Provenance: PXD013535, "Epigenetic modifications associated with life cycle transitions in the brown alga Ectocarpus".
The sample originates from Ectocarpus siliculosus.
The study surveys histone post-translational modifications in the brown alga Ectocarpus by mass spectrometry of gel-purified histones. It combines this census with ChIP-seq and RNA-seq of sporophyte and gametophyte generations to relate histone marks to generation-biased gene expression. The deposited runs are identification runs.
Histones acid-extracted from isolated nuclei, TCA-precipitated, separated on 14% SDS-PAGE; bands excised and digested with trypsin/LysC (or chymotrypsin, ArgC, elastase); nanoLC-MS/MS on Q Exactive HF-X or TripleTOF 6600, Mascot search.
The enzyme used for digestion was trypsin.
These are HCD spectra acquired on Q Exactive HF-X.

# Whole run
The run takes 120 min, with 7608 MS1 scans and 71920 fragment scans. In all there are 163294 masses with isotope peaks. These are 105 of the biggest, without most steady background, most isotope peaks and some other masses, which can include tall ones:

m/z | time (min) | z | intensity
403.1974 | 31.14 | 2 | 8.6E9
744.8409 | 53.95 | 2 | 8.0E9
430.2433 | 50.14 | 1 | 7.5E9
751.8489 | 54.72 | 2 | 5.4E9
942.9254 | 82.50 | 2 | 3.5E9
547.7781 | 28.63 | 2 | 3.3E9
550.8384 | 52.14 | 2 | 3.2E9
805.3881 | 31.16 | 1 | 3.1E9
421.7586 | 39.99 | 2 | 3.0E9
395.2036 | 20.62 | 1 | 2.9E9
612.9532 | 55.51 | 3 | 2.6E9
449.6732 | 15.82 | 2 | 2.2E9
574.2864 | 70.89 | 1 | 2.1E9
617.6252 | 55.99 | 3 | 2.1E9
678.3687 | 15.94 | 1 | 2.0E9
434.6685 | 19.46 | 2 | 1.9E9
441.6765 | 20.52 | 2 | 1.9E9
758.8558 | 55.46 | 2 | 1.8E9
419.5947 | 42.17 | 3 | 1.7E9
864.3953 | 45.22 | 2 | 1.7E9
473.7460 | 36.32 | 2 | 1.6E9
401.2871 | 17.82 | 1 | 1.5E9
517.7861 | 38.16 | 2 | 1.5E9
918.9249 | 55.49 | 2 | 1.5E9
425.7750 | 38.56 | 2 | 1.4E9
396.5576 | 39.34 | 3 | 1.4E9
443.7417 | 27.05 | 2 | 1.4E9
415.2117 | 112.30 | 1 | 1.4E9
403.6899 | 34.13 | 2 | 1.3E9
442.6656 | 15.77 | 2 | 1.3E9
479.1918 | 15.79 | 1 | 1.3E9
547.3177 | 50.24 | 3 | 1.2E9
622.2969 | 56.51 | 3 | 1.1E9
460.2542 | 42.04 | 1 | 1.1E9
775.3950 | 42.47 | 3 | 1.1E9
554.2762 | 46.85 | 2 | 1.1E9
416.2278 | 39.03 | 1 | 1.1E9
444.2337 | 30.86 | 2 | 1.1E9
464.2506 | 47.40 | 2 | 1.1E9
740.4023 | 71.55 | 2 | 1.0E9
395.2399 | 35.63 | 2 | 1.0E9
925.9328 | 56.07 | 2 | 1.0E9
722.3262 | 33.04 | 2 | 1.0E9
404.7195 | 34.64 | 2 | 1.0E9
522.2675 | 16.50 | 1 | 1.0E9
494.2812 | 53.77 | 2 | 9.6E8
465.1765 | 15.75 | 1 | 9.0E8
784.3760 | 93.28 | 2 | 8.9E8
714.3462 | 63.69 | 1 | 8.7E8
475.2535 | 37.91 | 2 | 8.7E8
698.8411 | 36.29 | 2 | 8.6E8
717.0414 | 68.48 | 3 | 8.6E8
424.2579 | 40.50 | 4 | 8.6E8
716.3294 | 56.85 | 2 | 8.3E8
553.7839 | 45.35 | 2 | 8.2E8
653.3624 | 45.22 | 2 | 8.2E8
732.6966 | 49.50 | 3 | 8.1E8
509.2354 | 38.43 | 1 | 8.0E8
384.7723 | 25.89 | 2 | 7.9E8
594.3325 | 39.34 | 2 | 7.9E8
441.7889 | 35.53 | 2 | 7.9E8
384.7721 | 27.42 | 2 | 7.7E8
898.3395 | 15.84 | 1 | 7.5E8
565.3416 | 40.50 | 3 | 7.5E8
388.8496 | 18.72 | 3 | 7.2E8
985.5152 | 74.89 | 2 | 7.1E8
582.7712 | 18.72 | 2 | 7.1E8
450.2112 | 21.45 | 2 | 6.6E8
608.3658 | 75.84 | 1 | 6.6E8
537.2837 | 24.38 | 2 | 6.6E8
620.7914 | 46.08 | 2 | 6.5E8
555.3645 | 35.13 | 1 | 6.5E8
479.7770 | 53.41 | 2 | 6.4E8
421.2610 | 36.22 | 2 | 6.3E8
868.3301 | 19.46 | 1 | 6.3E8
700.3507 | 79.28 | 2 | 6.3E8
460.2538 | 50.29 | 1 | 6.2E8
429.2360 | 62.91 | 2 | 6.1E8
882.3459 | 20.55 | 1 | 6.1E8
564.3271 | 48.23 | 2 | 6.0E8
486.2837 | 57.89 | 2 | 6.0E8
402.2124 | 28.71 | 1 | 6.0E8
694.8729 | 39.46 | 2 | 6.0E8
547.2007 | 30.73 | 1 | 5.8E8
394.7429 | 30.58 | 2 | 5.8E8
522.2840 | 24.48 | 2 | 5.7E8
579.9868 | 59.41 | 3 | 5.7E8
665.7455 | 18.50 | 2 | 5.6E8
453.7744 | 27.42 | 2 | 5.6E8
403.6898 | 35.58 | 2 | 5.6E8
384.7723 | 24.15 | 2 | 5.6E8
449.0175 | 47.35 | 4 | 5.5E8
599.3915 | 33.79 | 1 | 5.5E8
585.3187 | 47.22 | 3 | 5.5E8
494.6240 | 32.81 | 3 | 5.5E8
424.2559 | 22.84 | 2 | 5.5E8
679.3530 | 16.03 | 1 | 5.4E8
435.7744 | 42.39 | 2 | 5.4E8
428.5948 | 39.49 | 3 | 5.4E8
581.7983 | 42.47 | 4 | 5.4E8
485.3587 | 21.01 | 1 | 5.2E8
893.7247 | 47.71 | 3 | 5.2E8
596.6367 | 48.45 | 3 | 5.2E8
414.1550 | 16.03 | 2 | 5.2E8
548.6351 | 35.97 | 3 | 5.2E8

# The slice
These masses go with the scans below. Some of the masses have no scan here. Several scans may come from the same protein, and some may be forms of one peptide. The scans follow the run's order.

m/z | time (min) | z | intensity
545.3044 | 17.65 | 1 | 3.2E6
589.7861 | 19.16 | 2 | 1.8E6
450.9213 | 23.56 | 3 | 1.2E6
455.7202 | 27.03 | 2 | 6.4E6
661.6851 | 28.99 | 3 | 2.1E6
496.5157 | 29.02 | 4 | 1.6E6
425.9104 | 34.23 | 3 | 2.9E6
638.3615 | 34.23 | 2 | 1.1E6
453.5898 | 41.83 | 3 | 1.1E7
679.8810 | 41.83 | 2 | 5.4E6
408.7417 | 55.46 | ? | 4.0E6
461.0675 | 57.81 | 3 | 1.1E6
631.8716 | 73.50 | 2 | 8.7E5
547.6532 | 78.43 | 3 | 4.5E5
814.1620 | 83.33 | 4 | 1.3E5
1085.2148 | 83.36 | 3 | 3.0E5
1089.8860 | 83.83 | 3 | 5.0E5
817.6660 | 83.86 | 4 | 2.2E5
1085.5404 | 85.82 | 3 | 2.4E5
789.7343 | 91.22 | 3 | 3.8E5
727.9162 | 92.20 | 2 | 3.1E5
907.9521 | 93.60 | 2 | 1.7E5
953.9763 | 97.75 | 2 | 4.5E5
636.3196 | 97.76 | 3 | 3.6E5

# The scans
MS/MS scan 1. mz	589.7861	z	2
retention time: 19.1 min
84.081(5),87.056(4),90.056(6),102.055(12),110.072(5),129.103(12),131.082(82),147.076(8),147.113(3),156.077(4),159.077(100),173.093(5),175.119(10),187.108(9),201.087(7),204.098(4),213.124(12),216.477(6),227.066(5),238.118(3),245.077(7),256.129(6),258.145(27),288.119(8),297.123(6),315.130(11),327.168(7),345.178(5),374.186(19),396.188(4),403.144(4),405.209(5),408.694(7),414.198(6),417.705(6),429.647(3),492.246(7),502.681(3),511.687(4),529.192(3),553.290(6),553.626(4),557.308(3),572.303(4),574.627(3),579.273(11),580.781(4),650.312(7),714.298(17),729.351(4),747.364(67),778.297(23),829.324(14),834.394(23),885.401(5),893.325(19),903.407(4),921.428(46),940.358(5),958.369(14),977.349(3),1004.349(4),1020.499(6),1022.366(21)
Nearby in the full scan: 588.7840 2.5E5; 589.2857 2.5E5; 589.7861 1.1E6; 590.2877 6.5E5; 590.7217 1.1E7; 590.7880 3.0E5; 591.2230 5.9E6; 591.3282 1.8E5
Peptide matches: {"SAVSSPASSGGGSK": "confident, 99%"}
Source protein: Uncharacterized protein (Esi_0048_0112, D7G2R1)
Assignments: 159.077 b2, 131.082 a2, 747.364 y9, 921.428 y11, 258.145 b3, 834.394 y10, 374.186 y9++, 129.103 y1-H2O, 579.273 y7, 187.108 int(VS), 408.694 y10-H2O++, 327.168 b4-H2O, 492.246 y6, 650.312 y8, 414.198 b5-H2O, 256.129 int(SPA), 417.705 y10++, 1020.499 y12, 345.178 b4, 405.209 y5, 84.081 Imm-K-NH3, 729.351 y9-H2O, 580.781 prec-H2O++, 147.113 y1, 238.118 int(SPA-H2O)

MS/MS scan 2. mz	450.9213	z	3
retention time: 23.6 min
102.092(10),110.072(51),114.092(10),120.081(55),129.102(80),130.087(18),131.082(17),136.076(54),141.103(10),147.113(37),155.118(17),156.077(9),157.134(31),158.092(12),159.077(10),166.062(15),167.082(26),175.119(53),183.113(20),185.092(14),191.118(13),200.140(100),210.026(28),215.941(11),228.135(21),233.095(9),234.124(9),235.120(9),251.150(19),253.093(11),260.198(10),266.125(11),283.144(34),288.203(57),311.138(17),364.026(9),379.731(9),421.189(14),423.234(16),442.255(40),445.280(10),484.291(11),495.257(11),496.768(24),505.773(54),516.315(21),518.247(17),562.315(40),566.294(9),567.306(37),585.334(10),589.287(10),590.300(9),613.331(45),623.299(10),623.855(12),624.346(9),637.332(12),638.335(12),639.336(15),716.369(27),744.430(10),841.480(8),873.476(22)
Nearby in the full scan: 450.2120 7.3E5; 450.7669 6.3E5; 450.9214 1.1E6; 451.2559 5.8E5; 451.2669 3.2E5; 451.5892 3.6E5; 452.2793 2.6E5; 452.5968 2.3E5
Peptide matches: {"TLLM(+15.99)DVLVGQSR picked at isotope +3": "doubtful, 35%"}
Source protein: Snu114, GTPase of the U5 snRNP particle (Snu114, D8LIZ9), if the peptide is right
Assignments: 175.119 y1, 567.306 y10++, 873.476 y8, 158.092 y1-NH3, 379.731 y7++

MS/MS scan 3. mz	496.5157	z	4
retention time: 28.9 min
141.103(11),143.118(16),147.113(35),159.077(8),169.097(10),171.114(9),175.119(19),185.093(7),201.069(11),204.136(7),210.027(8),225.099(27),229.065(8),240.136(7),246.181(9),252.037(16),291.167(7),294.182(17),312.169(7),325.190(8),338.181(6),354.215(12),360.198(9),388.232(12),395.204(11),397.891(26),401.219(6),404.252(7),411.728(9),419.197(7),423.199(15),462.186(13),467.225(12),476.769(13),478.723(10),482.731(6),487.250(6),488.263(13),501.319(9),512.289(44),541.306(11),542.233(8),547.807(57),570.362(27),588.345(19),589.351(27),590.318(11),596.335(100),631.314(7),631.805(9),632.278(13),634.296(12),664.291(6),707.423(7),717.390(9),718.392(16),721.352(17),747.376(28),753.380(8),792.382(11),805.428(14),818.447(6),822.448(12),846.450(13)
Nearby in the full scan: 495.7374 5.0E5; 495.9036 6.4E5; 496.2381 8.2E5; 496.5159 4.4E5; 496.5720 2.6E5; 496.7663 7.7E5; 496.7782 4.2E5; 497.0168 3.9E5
Peptide matches: {"ASSKPSYAPAAASPRPPTAR": "fairly confident, 90%"}
Source protein: Uncharacterized protein (Esi_0048_0112, D7G2R1)
Assignments: 596.335 y12++, 547.807 y11++, 512.289 y10++, 397.891 y12+++, 175.119 y1, 721.352 b7, 805.428 y16++, 476.769 y9++, 541.306 y5, 792.382 b8, 159.077 b2, 240.136 int(APA)
Probable co-eluting peptide: SHLEEHYADLSGK, charge 3, m/z 495.90; its peaks: 147.113 y1, 204.136 y2, 225.099 b2, 291.167 y3, 338.181 b3, 404.252 y4, 467.225 b4, 590.318 y6, 753.380 y7

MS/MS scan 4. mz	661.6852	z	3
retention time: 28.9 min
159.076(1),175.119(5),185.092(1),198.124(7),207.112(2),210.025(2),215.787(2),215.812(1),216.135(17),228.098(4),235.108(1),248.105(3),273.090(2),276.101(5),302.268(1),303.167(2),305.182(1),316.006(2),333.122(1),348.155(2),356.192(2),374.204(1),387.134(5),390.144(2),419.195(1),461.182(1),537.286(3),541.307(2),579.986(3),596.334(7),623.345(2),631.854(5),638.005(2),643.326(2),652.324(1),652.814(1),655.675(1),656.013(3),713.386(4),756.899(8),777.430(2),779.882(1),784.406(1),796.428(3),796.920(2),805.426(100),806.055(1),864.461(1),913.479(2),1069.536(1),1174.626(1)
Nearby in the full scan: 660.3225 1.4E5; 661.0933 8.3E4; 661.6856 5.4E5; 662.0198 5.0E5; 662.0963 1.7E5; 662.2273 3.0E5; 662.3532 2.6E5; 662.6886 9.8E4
The same neutral mass as scan 3, at another charge and at about the same time. The peaks in common include that scan's b2, y1, y5, y12++ and y16++.
Peptide matches: {"ASSKPSYAPAAASPRPPTAR": "fairly confident, 90%"}
Source protein: Uncharacterized protein (Esi_0048_0112, D7G2R1)
Assignments: 805.426 y16++, 216.135 int(SK), 756.899 y15++, 198.124 int(SK-H2O), 596.334 y12++, 631.854 y13++, 175.119 y1, 228.098 b3-H2O, 713.386 y14++, 579.986 y17+++, 796.428 y16-H2O++, 656.013 prec-NH3+++, 541.307 y5, 796.920 y16-NH3++, 303.167 int(SSK), 623.345 y13-NH3++, 638.005 y19+++, 356.192 b4-H2O, 348.155 int(PSY), 207.112 int(YA-CO), 777.430 y7-NH3, 655.675 prec-H2O+++, 419.195 int(PSYA), 185.092 int(PS), 374.204 b4, 864.461 y8-NH3, 159.076 b2, 1174.626 y12-NH3, 235.108 int(YA)

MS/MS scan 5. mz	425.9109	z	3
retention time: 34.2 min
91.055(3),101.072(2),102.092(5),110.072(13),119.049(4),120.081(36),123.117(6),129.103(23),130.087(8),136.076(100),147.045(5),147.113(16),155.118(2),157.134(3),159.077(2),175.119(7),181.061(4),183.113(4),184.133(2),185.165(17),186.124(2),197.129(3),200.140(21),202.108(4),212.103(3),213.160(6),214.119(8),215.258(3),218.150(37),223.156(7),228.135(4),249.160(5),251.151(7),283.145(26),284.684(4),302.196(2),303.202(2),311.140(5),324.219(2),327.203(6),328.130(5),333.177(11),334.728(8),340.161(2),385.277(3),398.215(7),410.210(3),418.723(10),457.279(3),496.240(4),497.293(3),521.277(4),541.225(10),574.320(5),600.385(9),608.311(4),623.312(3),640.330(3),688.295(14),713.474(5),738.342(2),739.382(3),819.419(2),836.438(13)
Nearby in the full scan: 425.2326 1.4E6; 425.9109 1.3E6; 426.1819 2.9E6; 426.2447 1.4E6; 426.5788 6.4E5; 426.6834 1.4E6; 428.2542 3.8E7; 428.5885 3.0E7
Peptide matches: {"IVNLPNQVGGHK": "confident, 99%"}
Source protein: Kinase (Esi_0030_0140, D8LKK9)
Assignments: 129.103 y1-H2O, 185.165 a2, 147.113 y1, 836.438 y8, 110.072 Imm-H, 418.723 y8++, 130.087 y1-NH3, 398.215 y4, 327.203 b3, 213.160 b2, 608.311 y6-NH3, 739.382 y7, 410.210 y8-NH3++, 819.419 y8-NH3, 101.072 Imm-Q

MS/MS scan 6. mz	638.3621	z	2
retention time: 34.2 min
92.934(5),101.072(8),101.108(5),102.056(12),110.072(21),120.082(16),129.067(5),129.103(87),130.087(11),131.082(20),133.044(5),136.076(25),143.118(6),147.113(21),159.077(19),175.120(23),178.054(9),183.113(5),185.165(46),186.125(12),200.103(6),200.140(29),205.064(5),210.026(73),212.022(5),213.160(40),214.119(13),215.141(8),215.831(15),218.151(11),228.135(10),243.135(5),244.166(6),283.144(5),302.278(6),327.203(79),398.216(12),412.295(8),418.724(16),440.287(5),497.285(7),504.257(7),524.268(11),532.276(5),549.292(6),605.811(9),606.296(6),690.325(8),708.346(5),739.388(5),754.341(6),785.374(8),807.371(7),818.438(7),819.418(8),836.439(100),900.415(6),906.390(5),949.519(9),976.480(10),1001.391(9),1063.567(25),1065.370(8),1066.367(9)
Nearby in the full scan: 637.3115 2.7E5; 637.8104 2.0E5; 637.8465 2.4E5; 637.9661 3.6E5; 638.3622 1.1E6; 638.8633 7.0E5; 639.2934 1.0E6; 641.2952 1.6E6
Same neutral mass as scan 5, in a different charge state and at about the same time. Recurring here: that scan's b2, b3, y1, y4, y7, y8 and y8++.
Peptide matches: {"IVNLPNQVGGHK": "confident, 99%"}
Source protein: Kinase (Esi_0030_0140, D8LKK9)
Assignments: 836.439 y8, 129.103 y1-H2O, 327.203 b3, 185.165 a2, 213.160 b2, 200.140 int(NL-CO), 1063.567 y10, 147.113 y1, 110.072 Imm-H, 418.724 y8++, 214.119 int(VN), 398.216 y4, 186.125 int(VN-CO), 130.087 y1-NH3, 228.135 int(NL), 949.519 y9, 412.295 a4, 101.072 Imm-Q, 819.418 y8-NH3, 497.285 y5, 739.388 y7, 101.108 Imm-K, 440.287 b4

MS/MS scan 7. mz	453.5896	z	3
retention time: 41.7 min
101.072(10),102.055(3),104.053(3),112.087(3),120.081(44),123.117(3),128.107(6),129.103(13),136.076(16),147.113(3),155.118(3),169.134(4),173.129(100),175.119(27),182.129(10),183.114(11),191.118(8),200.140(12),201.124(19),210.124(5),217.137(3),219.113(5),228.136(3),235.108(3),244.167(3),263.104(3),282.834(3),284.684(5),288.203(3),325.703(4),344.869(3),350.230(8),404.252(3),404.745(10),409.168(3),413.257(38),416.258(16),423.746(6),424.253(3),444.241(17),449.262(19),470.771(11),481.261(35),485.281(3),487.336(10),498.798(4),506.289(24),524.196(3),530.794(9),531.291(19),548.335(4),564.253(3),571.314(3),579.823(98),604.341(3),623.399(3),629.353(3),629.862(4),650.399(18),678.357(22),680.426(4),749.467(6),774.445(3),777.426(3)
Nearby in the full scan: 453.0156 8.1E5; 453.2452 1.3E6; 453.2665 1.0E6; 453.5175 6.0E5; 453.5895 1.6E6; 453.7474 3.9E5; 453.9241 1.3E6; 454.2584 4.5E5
Peptide matches: {"TVFADQGPVLRR": "confident, 99%"}
Source protein: Large ribosomal subunit protein uL22c (rpl22, D1J747)
Assignments: 173.129 a2, 579.823 y10++, 120.081 Imm-F, 413.257 y7++, 175.119 y1, 506.289 y9++, 201.124 b2, 183.114 b2-H2O, 470.771 y8++, 404.745 y7-NH3++, 101.072 Imm-Q, 191.118 int(FA-CO), 219.113 int(FA), 680.426 y6-NH3, 571.314 y10-NH3++, 629.353 y11++, 623.399 y5-NH3, 112.087 Imm-R-NH3

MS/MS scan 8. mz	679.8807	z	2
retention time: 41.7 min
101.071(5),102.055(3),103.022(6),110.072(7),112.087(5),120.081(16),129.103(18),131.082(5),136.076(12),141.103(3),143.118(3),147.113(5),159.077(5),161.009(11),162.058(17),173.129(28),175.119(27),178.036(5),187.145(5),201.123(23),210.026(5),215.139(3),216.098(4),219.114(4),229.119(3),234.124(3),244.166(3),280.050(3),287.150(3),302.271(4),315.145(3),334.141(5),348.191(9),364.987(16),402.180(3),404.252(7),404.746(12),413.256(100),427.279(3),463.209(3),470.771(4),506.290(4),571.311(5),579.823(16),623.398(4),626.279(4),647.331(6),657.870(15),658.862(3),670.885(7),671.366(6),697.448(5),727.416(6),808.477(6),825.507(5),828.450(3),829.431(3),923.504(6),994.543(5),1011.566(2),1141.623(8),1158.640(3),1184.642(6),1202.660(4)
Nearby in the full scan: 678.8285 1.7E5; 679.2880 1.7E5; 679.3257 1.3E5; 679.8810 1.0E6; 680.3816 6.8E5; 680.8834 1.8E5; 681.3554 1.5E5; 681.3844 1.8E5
The same neutral mass as scan 7, at another charge and at about the same time. The peaks in common include that scan's b2, y1, y7++, y8++, y9++ and y10++.
Peptide matches: {"TVFADQGPVLRR": "confident, 99%"}
Source protein: Large ribosomal subunit protein uL22c (rpl22, D1J747)
Assignments: 413.256 y7++, 173.129 a2, 175.119 y1, 201.123 b2, 579.823 y10++, 120.081 Imm-F, 404.746 y7-NH3++, 348.191 b3, 1141.623 y10-NH3, 671.366 prec-NH3++, 808.477 y7-NH3, 1184.642 b11, 923.504 y8-NH3, 334.141 int(FAD), 825.507 y7, 101.071 Imm-Q, 994.543 y9-NH3, 571.311 y10-NH3++, 112.087 Imm-R-NH3, 697.448 y6, 506.290 y9++, 219.114 int(FA), 470.771 y8++, 623.398 y5-NH3, 427.279 y3-NH3, 1158.640 y10, 1011.566 y9

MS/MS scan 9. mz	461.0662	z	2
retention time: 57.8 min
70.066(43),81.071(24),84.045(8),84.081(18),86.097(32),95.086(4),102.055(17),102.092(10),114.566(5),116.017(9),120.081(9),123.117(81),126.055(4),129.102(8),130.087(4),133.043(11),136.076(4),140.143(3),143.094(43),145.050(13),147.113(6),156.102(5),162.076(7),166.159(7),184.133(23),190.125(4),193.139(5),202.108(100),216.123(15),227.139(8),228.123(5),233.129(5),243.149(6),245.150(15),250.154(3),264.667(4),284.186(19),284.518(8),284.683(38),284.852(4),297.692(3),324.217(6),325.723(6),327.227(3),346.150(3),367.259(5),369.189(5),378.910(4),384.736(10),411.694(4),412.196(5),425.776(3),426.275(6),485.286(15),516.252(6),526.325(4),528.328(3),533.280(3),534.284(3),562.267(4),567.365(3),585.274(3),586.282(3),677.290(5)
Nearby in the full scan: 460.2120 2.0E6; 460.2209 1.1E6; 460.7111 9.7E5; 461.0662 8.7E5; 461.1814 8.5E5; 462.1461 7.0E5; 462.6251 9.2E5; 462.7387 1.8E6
Peptide matches: no reliable match

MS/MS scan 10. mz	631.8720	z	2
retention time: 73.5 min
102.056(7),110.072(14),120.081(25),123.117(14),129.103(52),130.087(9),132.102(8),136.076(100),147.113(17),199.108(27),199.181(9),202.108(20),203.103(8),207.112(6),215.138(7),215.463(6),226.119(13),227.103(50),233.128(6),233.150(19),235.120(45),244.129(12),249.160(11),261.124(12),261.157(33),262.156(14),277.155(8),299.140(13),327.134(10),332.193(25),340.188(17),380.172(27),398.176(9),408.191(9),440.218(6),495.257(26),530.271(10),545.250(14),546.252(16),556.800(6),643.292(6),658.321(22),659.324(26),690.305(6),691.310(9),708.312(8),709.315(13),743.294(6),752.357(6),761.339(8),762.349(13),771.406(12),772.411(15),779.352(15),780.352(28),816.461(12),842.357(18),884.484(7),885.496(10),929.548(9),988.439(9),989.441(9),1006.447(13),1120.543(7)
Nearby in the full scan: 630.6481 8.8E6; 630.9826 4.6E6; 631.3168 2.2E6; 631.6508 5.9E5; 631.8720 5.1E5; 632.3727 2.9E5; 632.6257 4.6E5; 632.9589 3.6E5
Peptide matches: {"KLIFGQEITTL": "leaning, 75%"}
Source protein: Kinase (Esi_0030_0140, D8LKK9), if the peptide is right
Assignments: 120.081 Imm-F, 233.150 y2, 816.461 b7, 929.548 b8, 132.102 y1, 215.138 y2-H2O, 102.056 Imm-E

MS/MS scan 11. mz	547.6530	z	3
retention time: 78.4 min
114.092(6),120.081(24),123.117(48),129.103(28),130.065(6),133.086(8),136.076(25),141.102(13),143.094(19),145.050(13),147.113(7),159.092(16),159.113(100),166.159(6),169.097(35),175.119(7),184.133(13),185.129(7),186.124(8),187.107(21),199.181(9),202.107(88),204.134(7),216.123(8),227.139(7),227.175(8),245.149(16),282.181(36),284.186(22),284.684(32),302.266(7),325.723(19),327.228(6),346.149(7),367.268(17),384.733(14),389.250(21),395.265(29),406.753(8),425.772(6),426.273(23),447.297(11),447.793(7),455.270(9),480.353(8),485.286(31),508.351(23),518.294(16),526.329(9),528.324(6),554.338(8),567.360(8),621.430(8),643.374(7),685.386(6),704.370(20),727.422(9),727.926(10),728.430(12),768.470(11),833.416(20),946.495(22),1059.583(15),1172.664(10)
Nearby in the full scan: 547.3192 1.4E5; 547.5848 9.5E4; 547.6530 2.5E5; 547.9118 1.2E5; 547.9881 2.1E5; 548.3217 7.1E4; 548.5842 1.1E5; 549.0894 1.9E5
Peptide matches: {"SVPALLLLEWEGKGK picked at isotope +1": "confident, 99%"}
Source protein: Kinase (Esi_0030_0140, D8LKK9)
Assignments: 159.113 a2, 282.181 int(PAL), 169.097 b2-H2O, 485.286 y13+++, 395.265 int(PALL), 129.103 y1-H2O, 508.351 int(PALLL), 946.495 y8, 389.250 y4, 187.107 b2, 704.370 y6, 833.416 y7, 518.294 y5, 159.092 Imm-W, 1059.583 y9, 728.430 y13++ iso2, 727.926 y13++ iso1, 1172.664 y10, 727.422 y13++, 186.124 y2-H2O, 621.430 int(PALLLL), 147.113 y1, 643.374 y11++, 204.134 y2

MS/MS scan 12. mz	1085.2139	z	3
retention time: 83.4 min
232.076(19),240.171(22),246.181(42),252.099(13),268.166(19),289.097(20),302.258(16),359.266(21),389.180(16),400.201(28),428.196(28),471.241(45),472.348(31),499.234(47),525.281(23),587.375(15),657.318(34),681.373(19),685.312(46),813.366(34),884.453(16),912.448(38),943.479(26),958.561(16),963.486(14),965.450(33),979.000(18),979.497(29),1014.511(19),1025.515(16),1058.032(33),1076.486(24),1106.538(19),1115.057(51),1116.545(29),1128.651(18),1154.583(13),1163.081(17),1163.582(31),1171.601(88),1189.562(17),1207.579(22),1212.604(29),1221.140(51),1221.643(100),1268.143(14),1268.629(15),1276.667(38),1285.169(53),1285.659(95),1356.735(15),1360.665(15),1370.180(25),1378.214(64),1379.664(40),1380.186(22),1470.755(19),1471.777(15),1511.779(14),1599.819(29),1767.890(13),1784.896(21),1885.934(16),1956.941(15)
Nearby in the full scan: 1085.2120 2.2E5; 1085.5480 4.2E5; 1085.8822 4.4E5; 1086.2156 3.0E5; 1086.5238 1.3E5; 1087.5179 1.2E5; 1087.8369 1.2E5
Peptide matches: {"AC(+57.02)GPIWQVLNSAATNAENNNGLNKEDLIVK": "confident, 99%"}
Source protein: Large ribosomal subunit protein uL22c (rpl22, D1J747)
Assignments: 1221.643 y23++ iso1, 1171.601 y22++, 1378.214 y25++, 1285.169 y24++, 1221.140 y23++, 1115.057 y21++, 499.234 b5, 685.312 b6, 471.241 a5, 246.181 y2, 1276.667 y24-NH3++, 912.448 b8, 813.366 b7, 657.318 a6, 1058.032 y20++, 472.348 y4, 1163.582 y22-NH3++ iso1, 979.497 y18++ iso1, 1212.604 y23-NH3++, 1599.819 y14, 428.196 int(C(+57.02)GPI), 943.479 y17++, 525.281 int(PIWQ), 1784.896 y16, 359.266 y3, 289.097 b3, 232.076 b2, 268.166 int(GPI), 1106.538 y21-NH3++, 1014.511 y19++, 979.000 y18++, 1128.651 y10, 1163.081 y22-NH3++, 958.561 y8, 1885.934 y17, 884.453 y16-NH3++, 1025.515 b9, 1356.735 y12, 587.375 y5, 1511.779 y28++, 1767.890 y16-NH3

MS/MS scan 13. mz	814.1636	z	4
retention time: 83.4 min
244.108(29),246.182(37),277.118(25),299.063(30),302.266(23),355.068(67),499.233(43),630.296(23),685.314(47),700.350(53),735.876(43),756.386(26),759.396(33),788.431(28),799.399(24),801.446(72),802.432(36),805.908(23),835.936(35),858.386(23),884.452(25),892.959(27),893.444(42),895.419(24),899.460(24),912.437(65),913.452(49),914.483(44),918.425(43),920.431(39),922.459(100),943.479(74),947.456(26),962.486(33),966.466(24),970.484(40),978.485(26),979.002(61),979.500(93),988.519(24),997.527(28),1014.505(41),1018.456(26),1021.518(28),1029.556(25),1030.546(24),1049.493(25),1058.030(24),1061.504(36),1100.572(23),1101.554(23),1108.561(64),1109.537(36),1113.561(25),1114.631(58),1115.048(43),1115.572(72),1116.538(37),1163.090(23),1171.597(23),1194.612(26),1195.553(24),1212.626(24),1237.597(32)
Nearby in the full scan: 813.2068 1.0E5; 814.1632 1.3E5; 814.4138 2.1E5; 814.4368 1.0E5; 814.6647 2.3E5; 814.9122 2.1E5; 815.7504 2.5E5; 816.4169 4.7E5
Same neutral mass as scan 12, in a different charge state and at about the same time. Shared peaks include scan 12's b8, y2, y17++, y18++, y19++, y20++, y21++ and y22++.
Peptide matches: {"AC(+57.02)GPIWQVLNSAATNAENNNGLNKEDLIVK": "fairly confident, 90%"}
Source protein: Large ribosomal subunit protein uL22c (rpl22, D1J747)
Assignments: 979.500 y18++ iso1, 943.479 y17++, 912.437 b8, 979.002 y18++, 685.314 b6, 1115.048 y21++, 499.233 b5, 1014.505 y19++, 970.484 y18-NH3++, 246.182 y2, 835.936 y15++, 892.959 y16++, 884.452 y16-NH3++, 895.419 b8-NH3, 1058.030 y20++, 1212.626 y23-NH3++, 1163.090 y22-NH3++, 1171.597 y22++

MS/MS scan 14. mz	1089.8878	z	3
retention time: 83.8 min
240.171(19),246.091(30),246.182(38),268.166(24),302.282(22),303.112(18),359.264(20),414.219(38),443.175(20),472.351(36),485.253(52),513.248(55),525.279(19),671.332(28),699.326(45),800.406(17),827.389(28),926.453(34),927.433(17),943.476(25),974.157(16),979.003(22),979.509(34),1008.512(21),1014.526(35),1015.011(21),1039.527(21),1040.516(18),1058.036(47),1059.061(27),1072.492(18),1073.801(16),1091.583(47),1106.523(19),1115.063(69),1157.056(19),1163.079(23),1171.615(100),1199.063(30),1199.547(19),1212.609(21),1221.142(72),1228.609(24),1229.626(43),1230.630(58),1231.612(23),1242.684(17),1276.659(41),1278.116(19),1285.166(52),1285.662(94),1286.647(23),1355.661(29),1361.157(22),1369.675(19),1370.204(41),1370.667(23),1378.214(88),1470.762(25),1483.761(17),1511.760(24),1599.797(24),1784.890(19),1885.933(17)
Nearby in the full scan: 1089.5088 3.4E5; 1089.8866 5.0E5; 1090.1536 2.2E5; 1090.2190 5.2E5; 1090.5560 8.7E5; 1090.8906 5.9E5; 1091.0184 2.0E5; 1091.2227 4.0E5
Relative to scan 13, the neutral mass is about 14.02 Da heavier. Shared peaks include that scan's y2, y17++, y18++, y19++, y20++, y21++ and y22++. Shifted by that mass: scan 13's b5 to 513.248, b6 to 699.326, b8 to 926.453.
Peptide matches: {"AC(+71.04)GPIWQVLNSAATNAENNNGLNKEDLIVK": "leaning, 75%"}
Source protein: Large ribosomal subunit protein uL22c (rpl22, D1J747), if the peptide is right
Assignments: 1171.615 y22++, 1285.662 y24++ iso1, 1378.214 y25++, 1221.142 y23++, 1115.063 y21++, 513.248 b5, 485.253 a5, 1285.166 y24++, 1058.036 y20++, 699.326 b6, 1276.659 y24-NH3++, 246.182 y2, 472.351 y4, 1014.526 y19++, 926.453 b8, 979.509 y18++ iso1, 246.091 b2, 671.332 a6, 827.389 b7, 943.476 y17++, 1511.760 b28++, 268.166 int(GPI), 1163.079 y22-NH3++, 979.003 y18++, 1212.609 y23-NH3++, 1039.527 b9, 359.264 y3, 1784.890 y16, 525.279 int(PIWQ), 1369.675 y25-NH3++, 303.112 b3, 800.406 y14++, 1242.684 y11, 1885.933 y17, 1483.761 b14

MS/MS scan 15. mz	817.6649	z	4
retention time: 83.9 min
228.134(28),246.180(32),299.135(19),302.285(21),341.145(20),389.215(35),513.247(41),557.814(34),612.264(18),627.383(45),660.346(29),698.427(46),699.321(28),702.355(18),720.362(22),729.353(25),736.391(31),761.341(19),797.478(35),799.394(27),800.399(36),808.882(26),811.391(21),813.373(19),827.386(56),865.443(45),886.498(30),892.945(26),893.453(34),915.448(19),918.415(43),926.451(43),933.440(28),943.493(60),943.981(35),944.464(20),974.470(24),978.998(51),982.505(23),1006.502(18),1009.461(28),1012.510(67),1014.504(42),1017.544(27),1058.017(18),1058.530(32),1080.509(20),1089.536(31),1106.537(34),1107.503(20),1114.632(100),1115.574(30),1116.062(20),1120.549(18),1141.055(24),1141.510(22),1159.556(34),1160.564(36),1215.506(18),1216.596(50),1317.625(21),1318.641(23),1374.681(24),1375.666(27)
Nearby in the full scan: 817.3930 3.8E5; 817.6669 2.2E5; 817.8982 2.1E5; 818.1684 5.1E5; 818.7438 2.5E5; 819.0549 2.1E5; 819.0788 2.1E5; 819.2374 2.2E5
Peptide matches: {"AC(+71.04)GPIWQVLNSAATNAENNNGLNKEDLIVK": "doubtful, 35%"}
Source protein: Large ribosomal subunit protein uL22c (rpl22, D1J747), if the peptide is right
Assignments: 943.493 y17++, 827.386 b7, 978.998 y18++, 926.451 b8, 1014.504 y19++, 513.247 b5, 893.453 y16++ iso1, 1106.537 y21-NH3++, 246.180 y2, 699.321 b6, 892.945 y16++, 1058.017 y20++

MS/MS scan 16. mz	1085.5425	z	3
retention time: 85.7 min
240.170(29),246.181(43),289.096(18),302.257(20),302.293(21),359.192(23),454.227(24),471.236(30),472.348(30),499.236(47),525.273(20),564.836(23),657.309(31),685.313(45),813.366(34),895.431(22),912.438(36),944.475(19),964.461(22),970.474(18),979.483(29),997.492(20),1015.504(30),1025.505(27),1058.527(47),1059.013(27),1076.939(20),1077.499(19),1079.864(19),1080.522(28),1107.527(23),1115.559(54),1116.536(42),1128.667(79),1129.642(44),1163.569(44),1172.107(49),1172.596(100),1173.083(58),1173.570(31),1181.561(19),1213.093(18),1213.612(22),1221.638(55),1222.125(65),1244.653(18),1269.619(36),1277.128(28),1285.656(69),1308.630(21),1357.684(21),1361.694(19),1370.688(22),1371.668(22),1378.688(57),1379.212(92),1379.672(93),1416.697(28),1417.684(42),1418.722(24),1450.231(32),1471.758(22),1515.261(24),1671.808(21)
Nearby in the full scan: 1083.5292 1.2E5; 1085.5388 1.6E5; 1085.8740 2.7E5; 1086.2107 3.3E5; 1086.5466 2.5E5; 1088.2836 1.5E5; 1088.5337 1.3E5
Compared with scan 13, the neutral mass is about 0.98 Da heavier. Shared peaks include scan 13's b5, b6, b8 and y2. Shifted by that mass, divided by the ion's charge: scan 13's y18++ to 979.483, y20++ to 1058.527, y21++ to 1115.559, y22++ to 1172.107.
Peptide matches: {"AC(+57.02)GPIWQVLNSAATNAENNN(+0.98)GLNKEDLIVK": "leaning, 70%", "AC(+57.02)GPIWQVLNSAATNAEN(+0.98)NNGLNKEDLIVK": "doubtful, 5%"}
Source protein: Large ribosomal subunit protein uL22c (rpl22, D1J747), if the peptide is right
Assignments (top candidate): 1128.667 y10, 1285.656 y24++, 1378.688 y25++, 1221.638 y23++, 1115.559 y21++, 1172.107 y22++, 1058.527 y20++, 499.236 b5, 685.313 b6, 1163.569 y22-NH3++, 246.181 y2, 912.438 b8, 813.366 b7, 471.236 a5, 472.348 y4, 979.483 y18++, 1277.128 y24-NH3++, 1025.505 b9, 564.836 y10++, 1471.758 y13, 895.431 b8-NH3, 1079.864 prec-NH3+++, 1213.093 y23-NH3++, 970.474 y18-H2O++, 289.096 b3

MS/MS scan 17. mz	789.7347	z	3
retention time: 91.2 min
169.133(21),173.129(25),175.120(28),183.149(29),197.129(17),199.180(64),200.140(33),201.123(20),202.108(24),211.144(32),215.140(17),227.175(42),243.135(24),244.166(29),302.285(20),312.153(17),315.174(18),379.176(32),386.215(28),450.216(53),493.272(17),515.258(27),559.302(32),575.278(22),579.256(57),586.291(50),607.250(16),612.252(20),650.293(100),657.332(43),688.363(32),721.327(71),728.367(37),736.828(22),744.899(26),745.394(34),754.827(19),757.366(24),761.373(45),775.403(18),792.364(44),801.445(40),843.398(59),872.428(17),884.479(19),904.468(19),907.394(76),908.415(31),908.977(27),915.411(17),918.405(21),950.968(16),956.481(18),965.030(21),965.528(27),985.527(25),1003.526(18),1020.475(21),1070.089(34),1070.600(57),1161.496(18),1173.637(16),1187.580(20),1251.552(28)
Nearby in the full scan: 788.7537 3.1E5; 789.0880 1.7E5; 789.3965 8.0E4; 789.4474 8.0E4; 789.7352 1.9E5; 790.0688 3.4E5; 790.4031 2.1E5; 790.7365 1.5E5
Peptide matches: {"LIFGQEITTLGSSLDAAAEAGM(+15.99)R": "confident, 99%"}
Source protein: Kinase (Esi_0030_0140, D8LKK9)
Assignments: 650.293 y6, 907.394 y9, 721.327 y7, 199.180 a2, 843.398 y9-CH4SO, 579.256 y5, 450.216 y4, 586.291 y6-CH4SO, 792.364 y8, 657.332 y7-CH4SO, 227.175 b2, 801.445 b7, 728.367 y8-CH4SO, 379.176 y3, 688.363 b6, 1251.552 y13, 386.215 y4-CH4SO, 175.120 y1, 515.258 y5-CH4SO, 985.527 b9-H2O, 1020.475 y10, 884.479 b8-H2O, 956.481 y10-CH4SO, 315.174 y3-CH4SO, 1173.637 b11

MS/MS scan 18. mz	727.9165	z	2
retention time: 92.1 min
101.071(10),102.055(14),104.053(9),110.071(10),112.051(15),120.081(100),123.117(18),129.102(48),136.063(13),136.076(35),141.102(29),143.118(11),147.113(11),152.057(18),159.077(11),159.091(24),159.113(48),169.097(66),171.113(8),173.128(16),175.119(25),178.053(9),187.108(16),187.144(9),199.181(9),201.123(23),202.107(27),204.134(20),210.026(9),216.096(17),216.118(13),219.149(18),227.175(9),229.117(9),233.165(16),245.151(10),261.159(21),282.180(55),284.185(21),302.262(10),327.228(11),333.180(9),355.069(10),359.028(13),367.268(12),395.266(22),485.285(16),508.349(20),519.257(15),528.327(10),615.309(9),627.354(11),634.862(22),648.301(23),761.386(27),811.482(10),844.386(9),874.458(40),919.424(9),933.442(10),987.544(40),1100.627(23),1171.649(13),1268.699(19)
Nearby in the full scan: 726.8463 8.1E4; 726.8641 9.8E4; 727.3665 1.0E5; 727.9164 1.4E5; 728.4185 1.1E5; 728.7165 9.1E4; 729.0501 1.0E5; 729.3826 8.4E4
Peptide matches: {"SVPALLLLEWEGK": "confident, 99%"}
Source protein: Kinase (Esi_0030_0140, D8LKK9)
Assignments: 169.097 b2-H2O, 282.180 int(PAL), 159.113 a2, 129.102 y1-H2O, 874.458 y7, 987.544 y8, 761.386 y6, 159.091 Imm-W, 1100.627 y9, 648.301 y5, 395.266 int(PALL), 634.862 y11++, 204.134 y2, 508.349 int(PALLL), 187.108 b2, 519.257 y4, 102.055 Imm-E, 1171.649 y10, 147.113 y1, 333.180 y3

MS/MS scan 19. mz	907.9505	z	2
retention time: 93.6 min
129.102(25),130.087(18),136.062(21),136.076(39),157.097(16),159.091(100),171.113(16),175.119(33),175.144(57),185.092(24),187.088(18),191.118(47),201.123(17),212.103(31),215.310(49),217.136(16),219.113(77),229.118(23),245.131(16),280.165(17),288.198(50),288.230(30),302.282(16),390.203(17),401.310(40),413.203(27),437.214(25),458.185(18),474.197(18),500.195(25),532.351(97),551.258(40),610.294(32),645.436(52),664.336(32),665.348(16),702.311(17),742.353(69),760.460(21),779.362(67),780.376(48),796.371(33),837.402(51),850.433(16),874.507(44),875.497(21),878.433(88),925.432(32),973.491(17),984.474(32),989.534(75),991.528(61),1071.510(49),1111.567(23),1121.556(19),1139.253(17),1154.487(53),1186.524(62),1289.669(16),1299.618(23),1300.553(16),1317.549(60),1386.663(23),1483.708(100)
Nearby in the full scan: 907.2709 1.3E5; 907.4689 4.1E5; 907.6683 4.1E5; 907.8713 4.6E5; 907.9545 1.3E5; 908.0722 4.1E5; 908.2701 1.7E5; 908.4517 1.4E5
Peptide matches: {"AFIPSIDSFGFETDLR": "confident, 99%"}
Source protein: Snu114, GTPase of the U5 snRNP particle (Snu114, D8LIZ9)
Assignments: 1483.708 y13, 219.113 b2, 742.353 y13++, 1186.524 y10, 837.402 y7, 288.198 y2, 1071.510 y9, 780.376 y6, 191.118 a2, 175.119 y1, 984.474 y8, 413.203 int(PSID), 1386.663 y12, 1299.618 y11

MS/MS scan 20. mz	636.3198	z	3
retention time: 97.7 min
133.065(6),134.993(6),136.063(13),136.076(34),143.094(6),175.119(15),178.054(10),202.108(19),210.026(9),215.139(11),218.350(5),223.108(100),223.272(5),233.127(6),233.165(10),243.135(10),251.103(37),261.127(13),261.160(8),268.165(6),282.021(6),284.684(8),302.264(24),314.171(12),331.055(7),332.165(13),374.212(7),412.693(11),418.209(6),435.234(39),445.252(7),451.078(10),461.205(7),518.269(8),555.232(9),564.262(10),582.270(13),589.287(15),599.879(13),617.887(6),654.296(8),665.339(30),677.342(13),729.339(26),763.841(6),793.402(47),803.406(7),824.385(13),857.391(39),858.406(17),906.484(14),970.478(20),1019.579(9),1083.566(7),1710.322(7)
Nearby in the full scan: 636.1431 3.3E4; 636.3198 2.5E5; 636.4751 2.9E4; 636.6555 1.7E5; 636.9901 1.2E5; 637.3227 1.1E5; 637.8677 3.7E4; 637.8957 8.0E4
Peptide matches: {"SYLEALM(+15.99)LLQFM(+15.99)PYR": "confident, 99%"}
Source protein: Large ribosomal subunit protein uL22c (rpl22, D1J747)
Assignments: 223.108 a2, 793.402 y6-CH4SO, 857.391 y6, 435.234 y3, 251.103 b2, 136.076 Imm-Y, 665.339 y5-CH4SO, 729.339 y5, 970.478 y7, 175.119 y1, 906.484 y7-CH4SO, 824.385 b7, 332.165 int(ALM(+15.99)), 677.342 b6, 261.127 int(LM(+15.99)), 582.270 y4, 314.171 int(LEA), 215.139 int(LE-CO), 243.135 int(LE), 564.262 b5, 518.269 y4-CH4SO, 374.212 int(LM(+15.99)L), 461.205 int(EALM(+15.99)), 1083.566 y8, 418.209 y3-NH3

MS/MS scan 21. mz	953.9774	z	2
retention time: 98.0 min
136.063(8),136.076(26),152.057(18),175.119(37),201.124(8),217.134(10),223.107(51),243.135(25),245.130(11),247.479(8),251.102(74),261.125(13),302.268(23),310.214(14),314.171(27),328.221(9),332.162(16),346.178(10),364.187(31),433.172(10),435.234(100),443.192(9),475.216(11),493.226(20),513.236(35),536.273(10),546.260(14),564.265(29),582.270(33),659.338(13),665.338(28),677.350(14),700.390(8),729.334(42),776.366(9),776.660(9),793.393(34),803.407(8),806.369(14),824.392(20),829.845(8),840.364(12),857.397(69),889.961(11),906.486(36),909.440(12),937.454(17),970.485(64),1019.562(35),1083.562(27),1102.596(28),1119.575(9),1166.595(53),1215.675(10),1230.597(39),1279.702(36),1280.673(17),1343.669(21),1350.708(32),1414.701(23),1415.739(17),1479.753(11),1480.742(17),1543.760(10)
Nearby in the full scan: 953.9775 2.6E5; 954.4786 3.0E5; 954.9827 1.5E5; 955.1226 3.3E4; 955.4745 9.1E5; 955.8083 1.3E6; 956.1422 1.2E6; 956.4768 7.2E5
Same neutral mass as scan 20, at another charge and at about the same time. The peaks in common include that scan's b7, y1, y3, y4, y5, y6, y7 and y8.
Peptide matches: {"SYLEALM(+15.99)LLQFM(+15.99)PYR": "confident, 99%"}
Source protein: Large ribosomal subunit protein uL22c (rpl22, D1J747)
Assignments: 435.234 y3, 251.102 b2, 857.397 y6, 970.485 y7, 1166.595 y9-CH4SO, 223.107 a2, 729.334 y5, 1230.597 y9, 175.119 y1, 906.486 y7-CH4SO, 1019.562 y8-CH4SO, 793.393 y6-CH4SO, 582.270 y4, 364.187 b3, 564.265 b5, 665.338 y5-CH4SO, 1083.562 y8, 314.171 int(LEA), 136.076 Imm-Y, 243.135 int(LE), 1414.701 y11, 1343.669 y10, 824.392 b7, 493.226 b4, 937.454 b8, 332.162 int(ALM(+15.99)), 806.369 b7-H2O, 677.350 b6, 546.260 b5-H2O, 659.338 b6-H2O, 261.125 int(LM(+15.99)), 840.364 y6-NH3, 475.216 b4-H2O, 1479.753 y12-CH4SO, 1543.760 y12, 346.178 b3-H2O, 536.273 a5

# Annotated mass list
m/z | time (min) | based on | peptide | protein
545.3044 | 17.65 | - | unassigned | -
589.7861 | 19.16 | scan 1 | SAVSSPASSGGGSK | Uncharacterized protein (D7G2R1)
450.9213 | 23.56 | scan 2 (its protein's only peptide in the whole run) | TLLM(+15.99)DVLVGQSR picked at isotope +3 (only a guess) | Snu114, if the peptide is right (rests on one peptide)
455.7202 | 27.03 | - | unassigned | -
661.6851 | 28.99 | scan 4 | ASSKPSYAPAAASPRPPTAR | Uncharacterized protein (D7G2R1)
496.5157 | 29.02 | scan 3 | ASSKPSYAPAAASPRPPTAR | Uncharacterized protein (D7G2R1)
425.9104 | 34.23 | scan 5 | IVNLPNQVGGHK | Kinase (D8LKK9)
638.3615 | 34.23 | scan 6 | IVNLPNQVGGHK | Kinase (D8LKK9)
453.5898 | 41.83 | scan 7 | TVFADQGPVLRR | rpl22
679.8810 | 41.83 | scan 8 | TVFADQGPVLRR | rpl22
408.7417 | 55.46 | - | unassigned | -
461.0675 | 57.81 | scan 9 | unassigned | -
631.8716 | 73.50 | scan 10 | KLIFGQEITTL (uncertain) | Kinase (D8LKK9), if the peptide is right
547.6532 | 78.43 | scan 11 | SVPALLLLEWEGKGK picked at isotope +1 | Kinase (D8LKK9)
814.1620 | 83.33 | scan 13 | AC(+57.02)GPIWQVLNSAATNAENNNGLNKEDLIVK | rpl22
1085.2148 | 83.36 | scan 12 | AC(+57.02)GPIWQVLNSAATNAENNNGLNKEDLIVK | rpl22
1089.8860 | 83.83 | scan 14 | AC(+71.04)GPIWQVLNSAATNAENNNGLNKEDLIVK (uncertain) | rpl22, if the peptide is right
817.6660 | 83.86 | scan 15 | AC(+71.04)GPIWQVLNSAATNAENNNGLNKEDLIVK (only a guess) | rpl22, if the peptide is right
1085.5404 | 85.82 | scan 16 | AC(+57.02)GPIWQVLNSAATNAENNN(+0.98)GLNKEDLIVK (uncertain) | rpl22, if the peptide is right
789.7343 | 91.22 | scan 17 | LIFGQEITTLGSSLDAAAEAGM(+15.99)R | Kinase (D8LKK9)
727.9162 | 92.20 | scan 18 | SVPALLLLEWEGK | Kinase (D8LKK9)
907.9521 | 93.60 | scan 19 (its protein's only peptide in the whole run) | AFIPSIDSFGFETDLR | Snu114 (rests on one peptide)
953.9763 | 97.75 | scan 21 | SYLEALM(+15.99)LLQFM(+15.99)PYR | rpl22
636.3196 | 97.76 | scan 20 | SYLEALM(+15.99)LLQFM(+15.99)PYR | rpl22

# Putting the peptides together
- Scans 1, 3 and 4: 2 peptides of Uncharacterized protein (Esi_0048_0112, D7G2R1). These scans cover residues 83-96 and 108-127 of its 209 residues.
- Scans 5, 6, 11, 17 and 18: 4 peptides of Kinase (Esi_0030_0140, D8LKK9). These scans cover residues 90-112, 139-150 and 154-168 of its 478 residues. Scan 10 may belong here too.
- Scans 7, 8, 12, 13, 20 and 21: 3 peptides of Large ribosomal subunit protein uL22c (rpl22, D1J747). These scans cover residues 32-88 of its 115 residues. Scans 14, 15 and 16 may belong here too.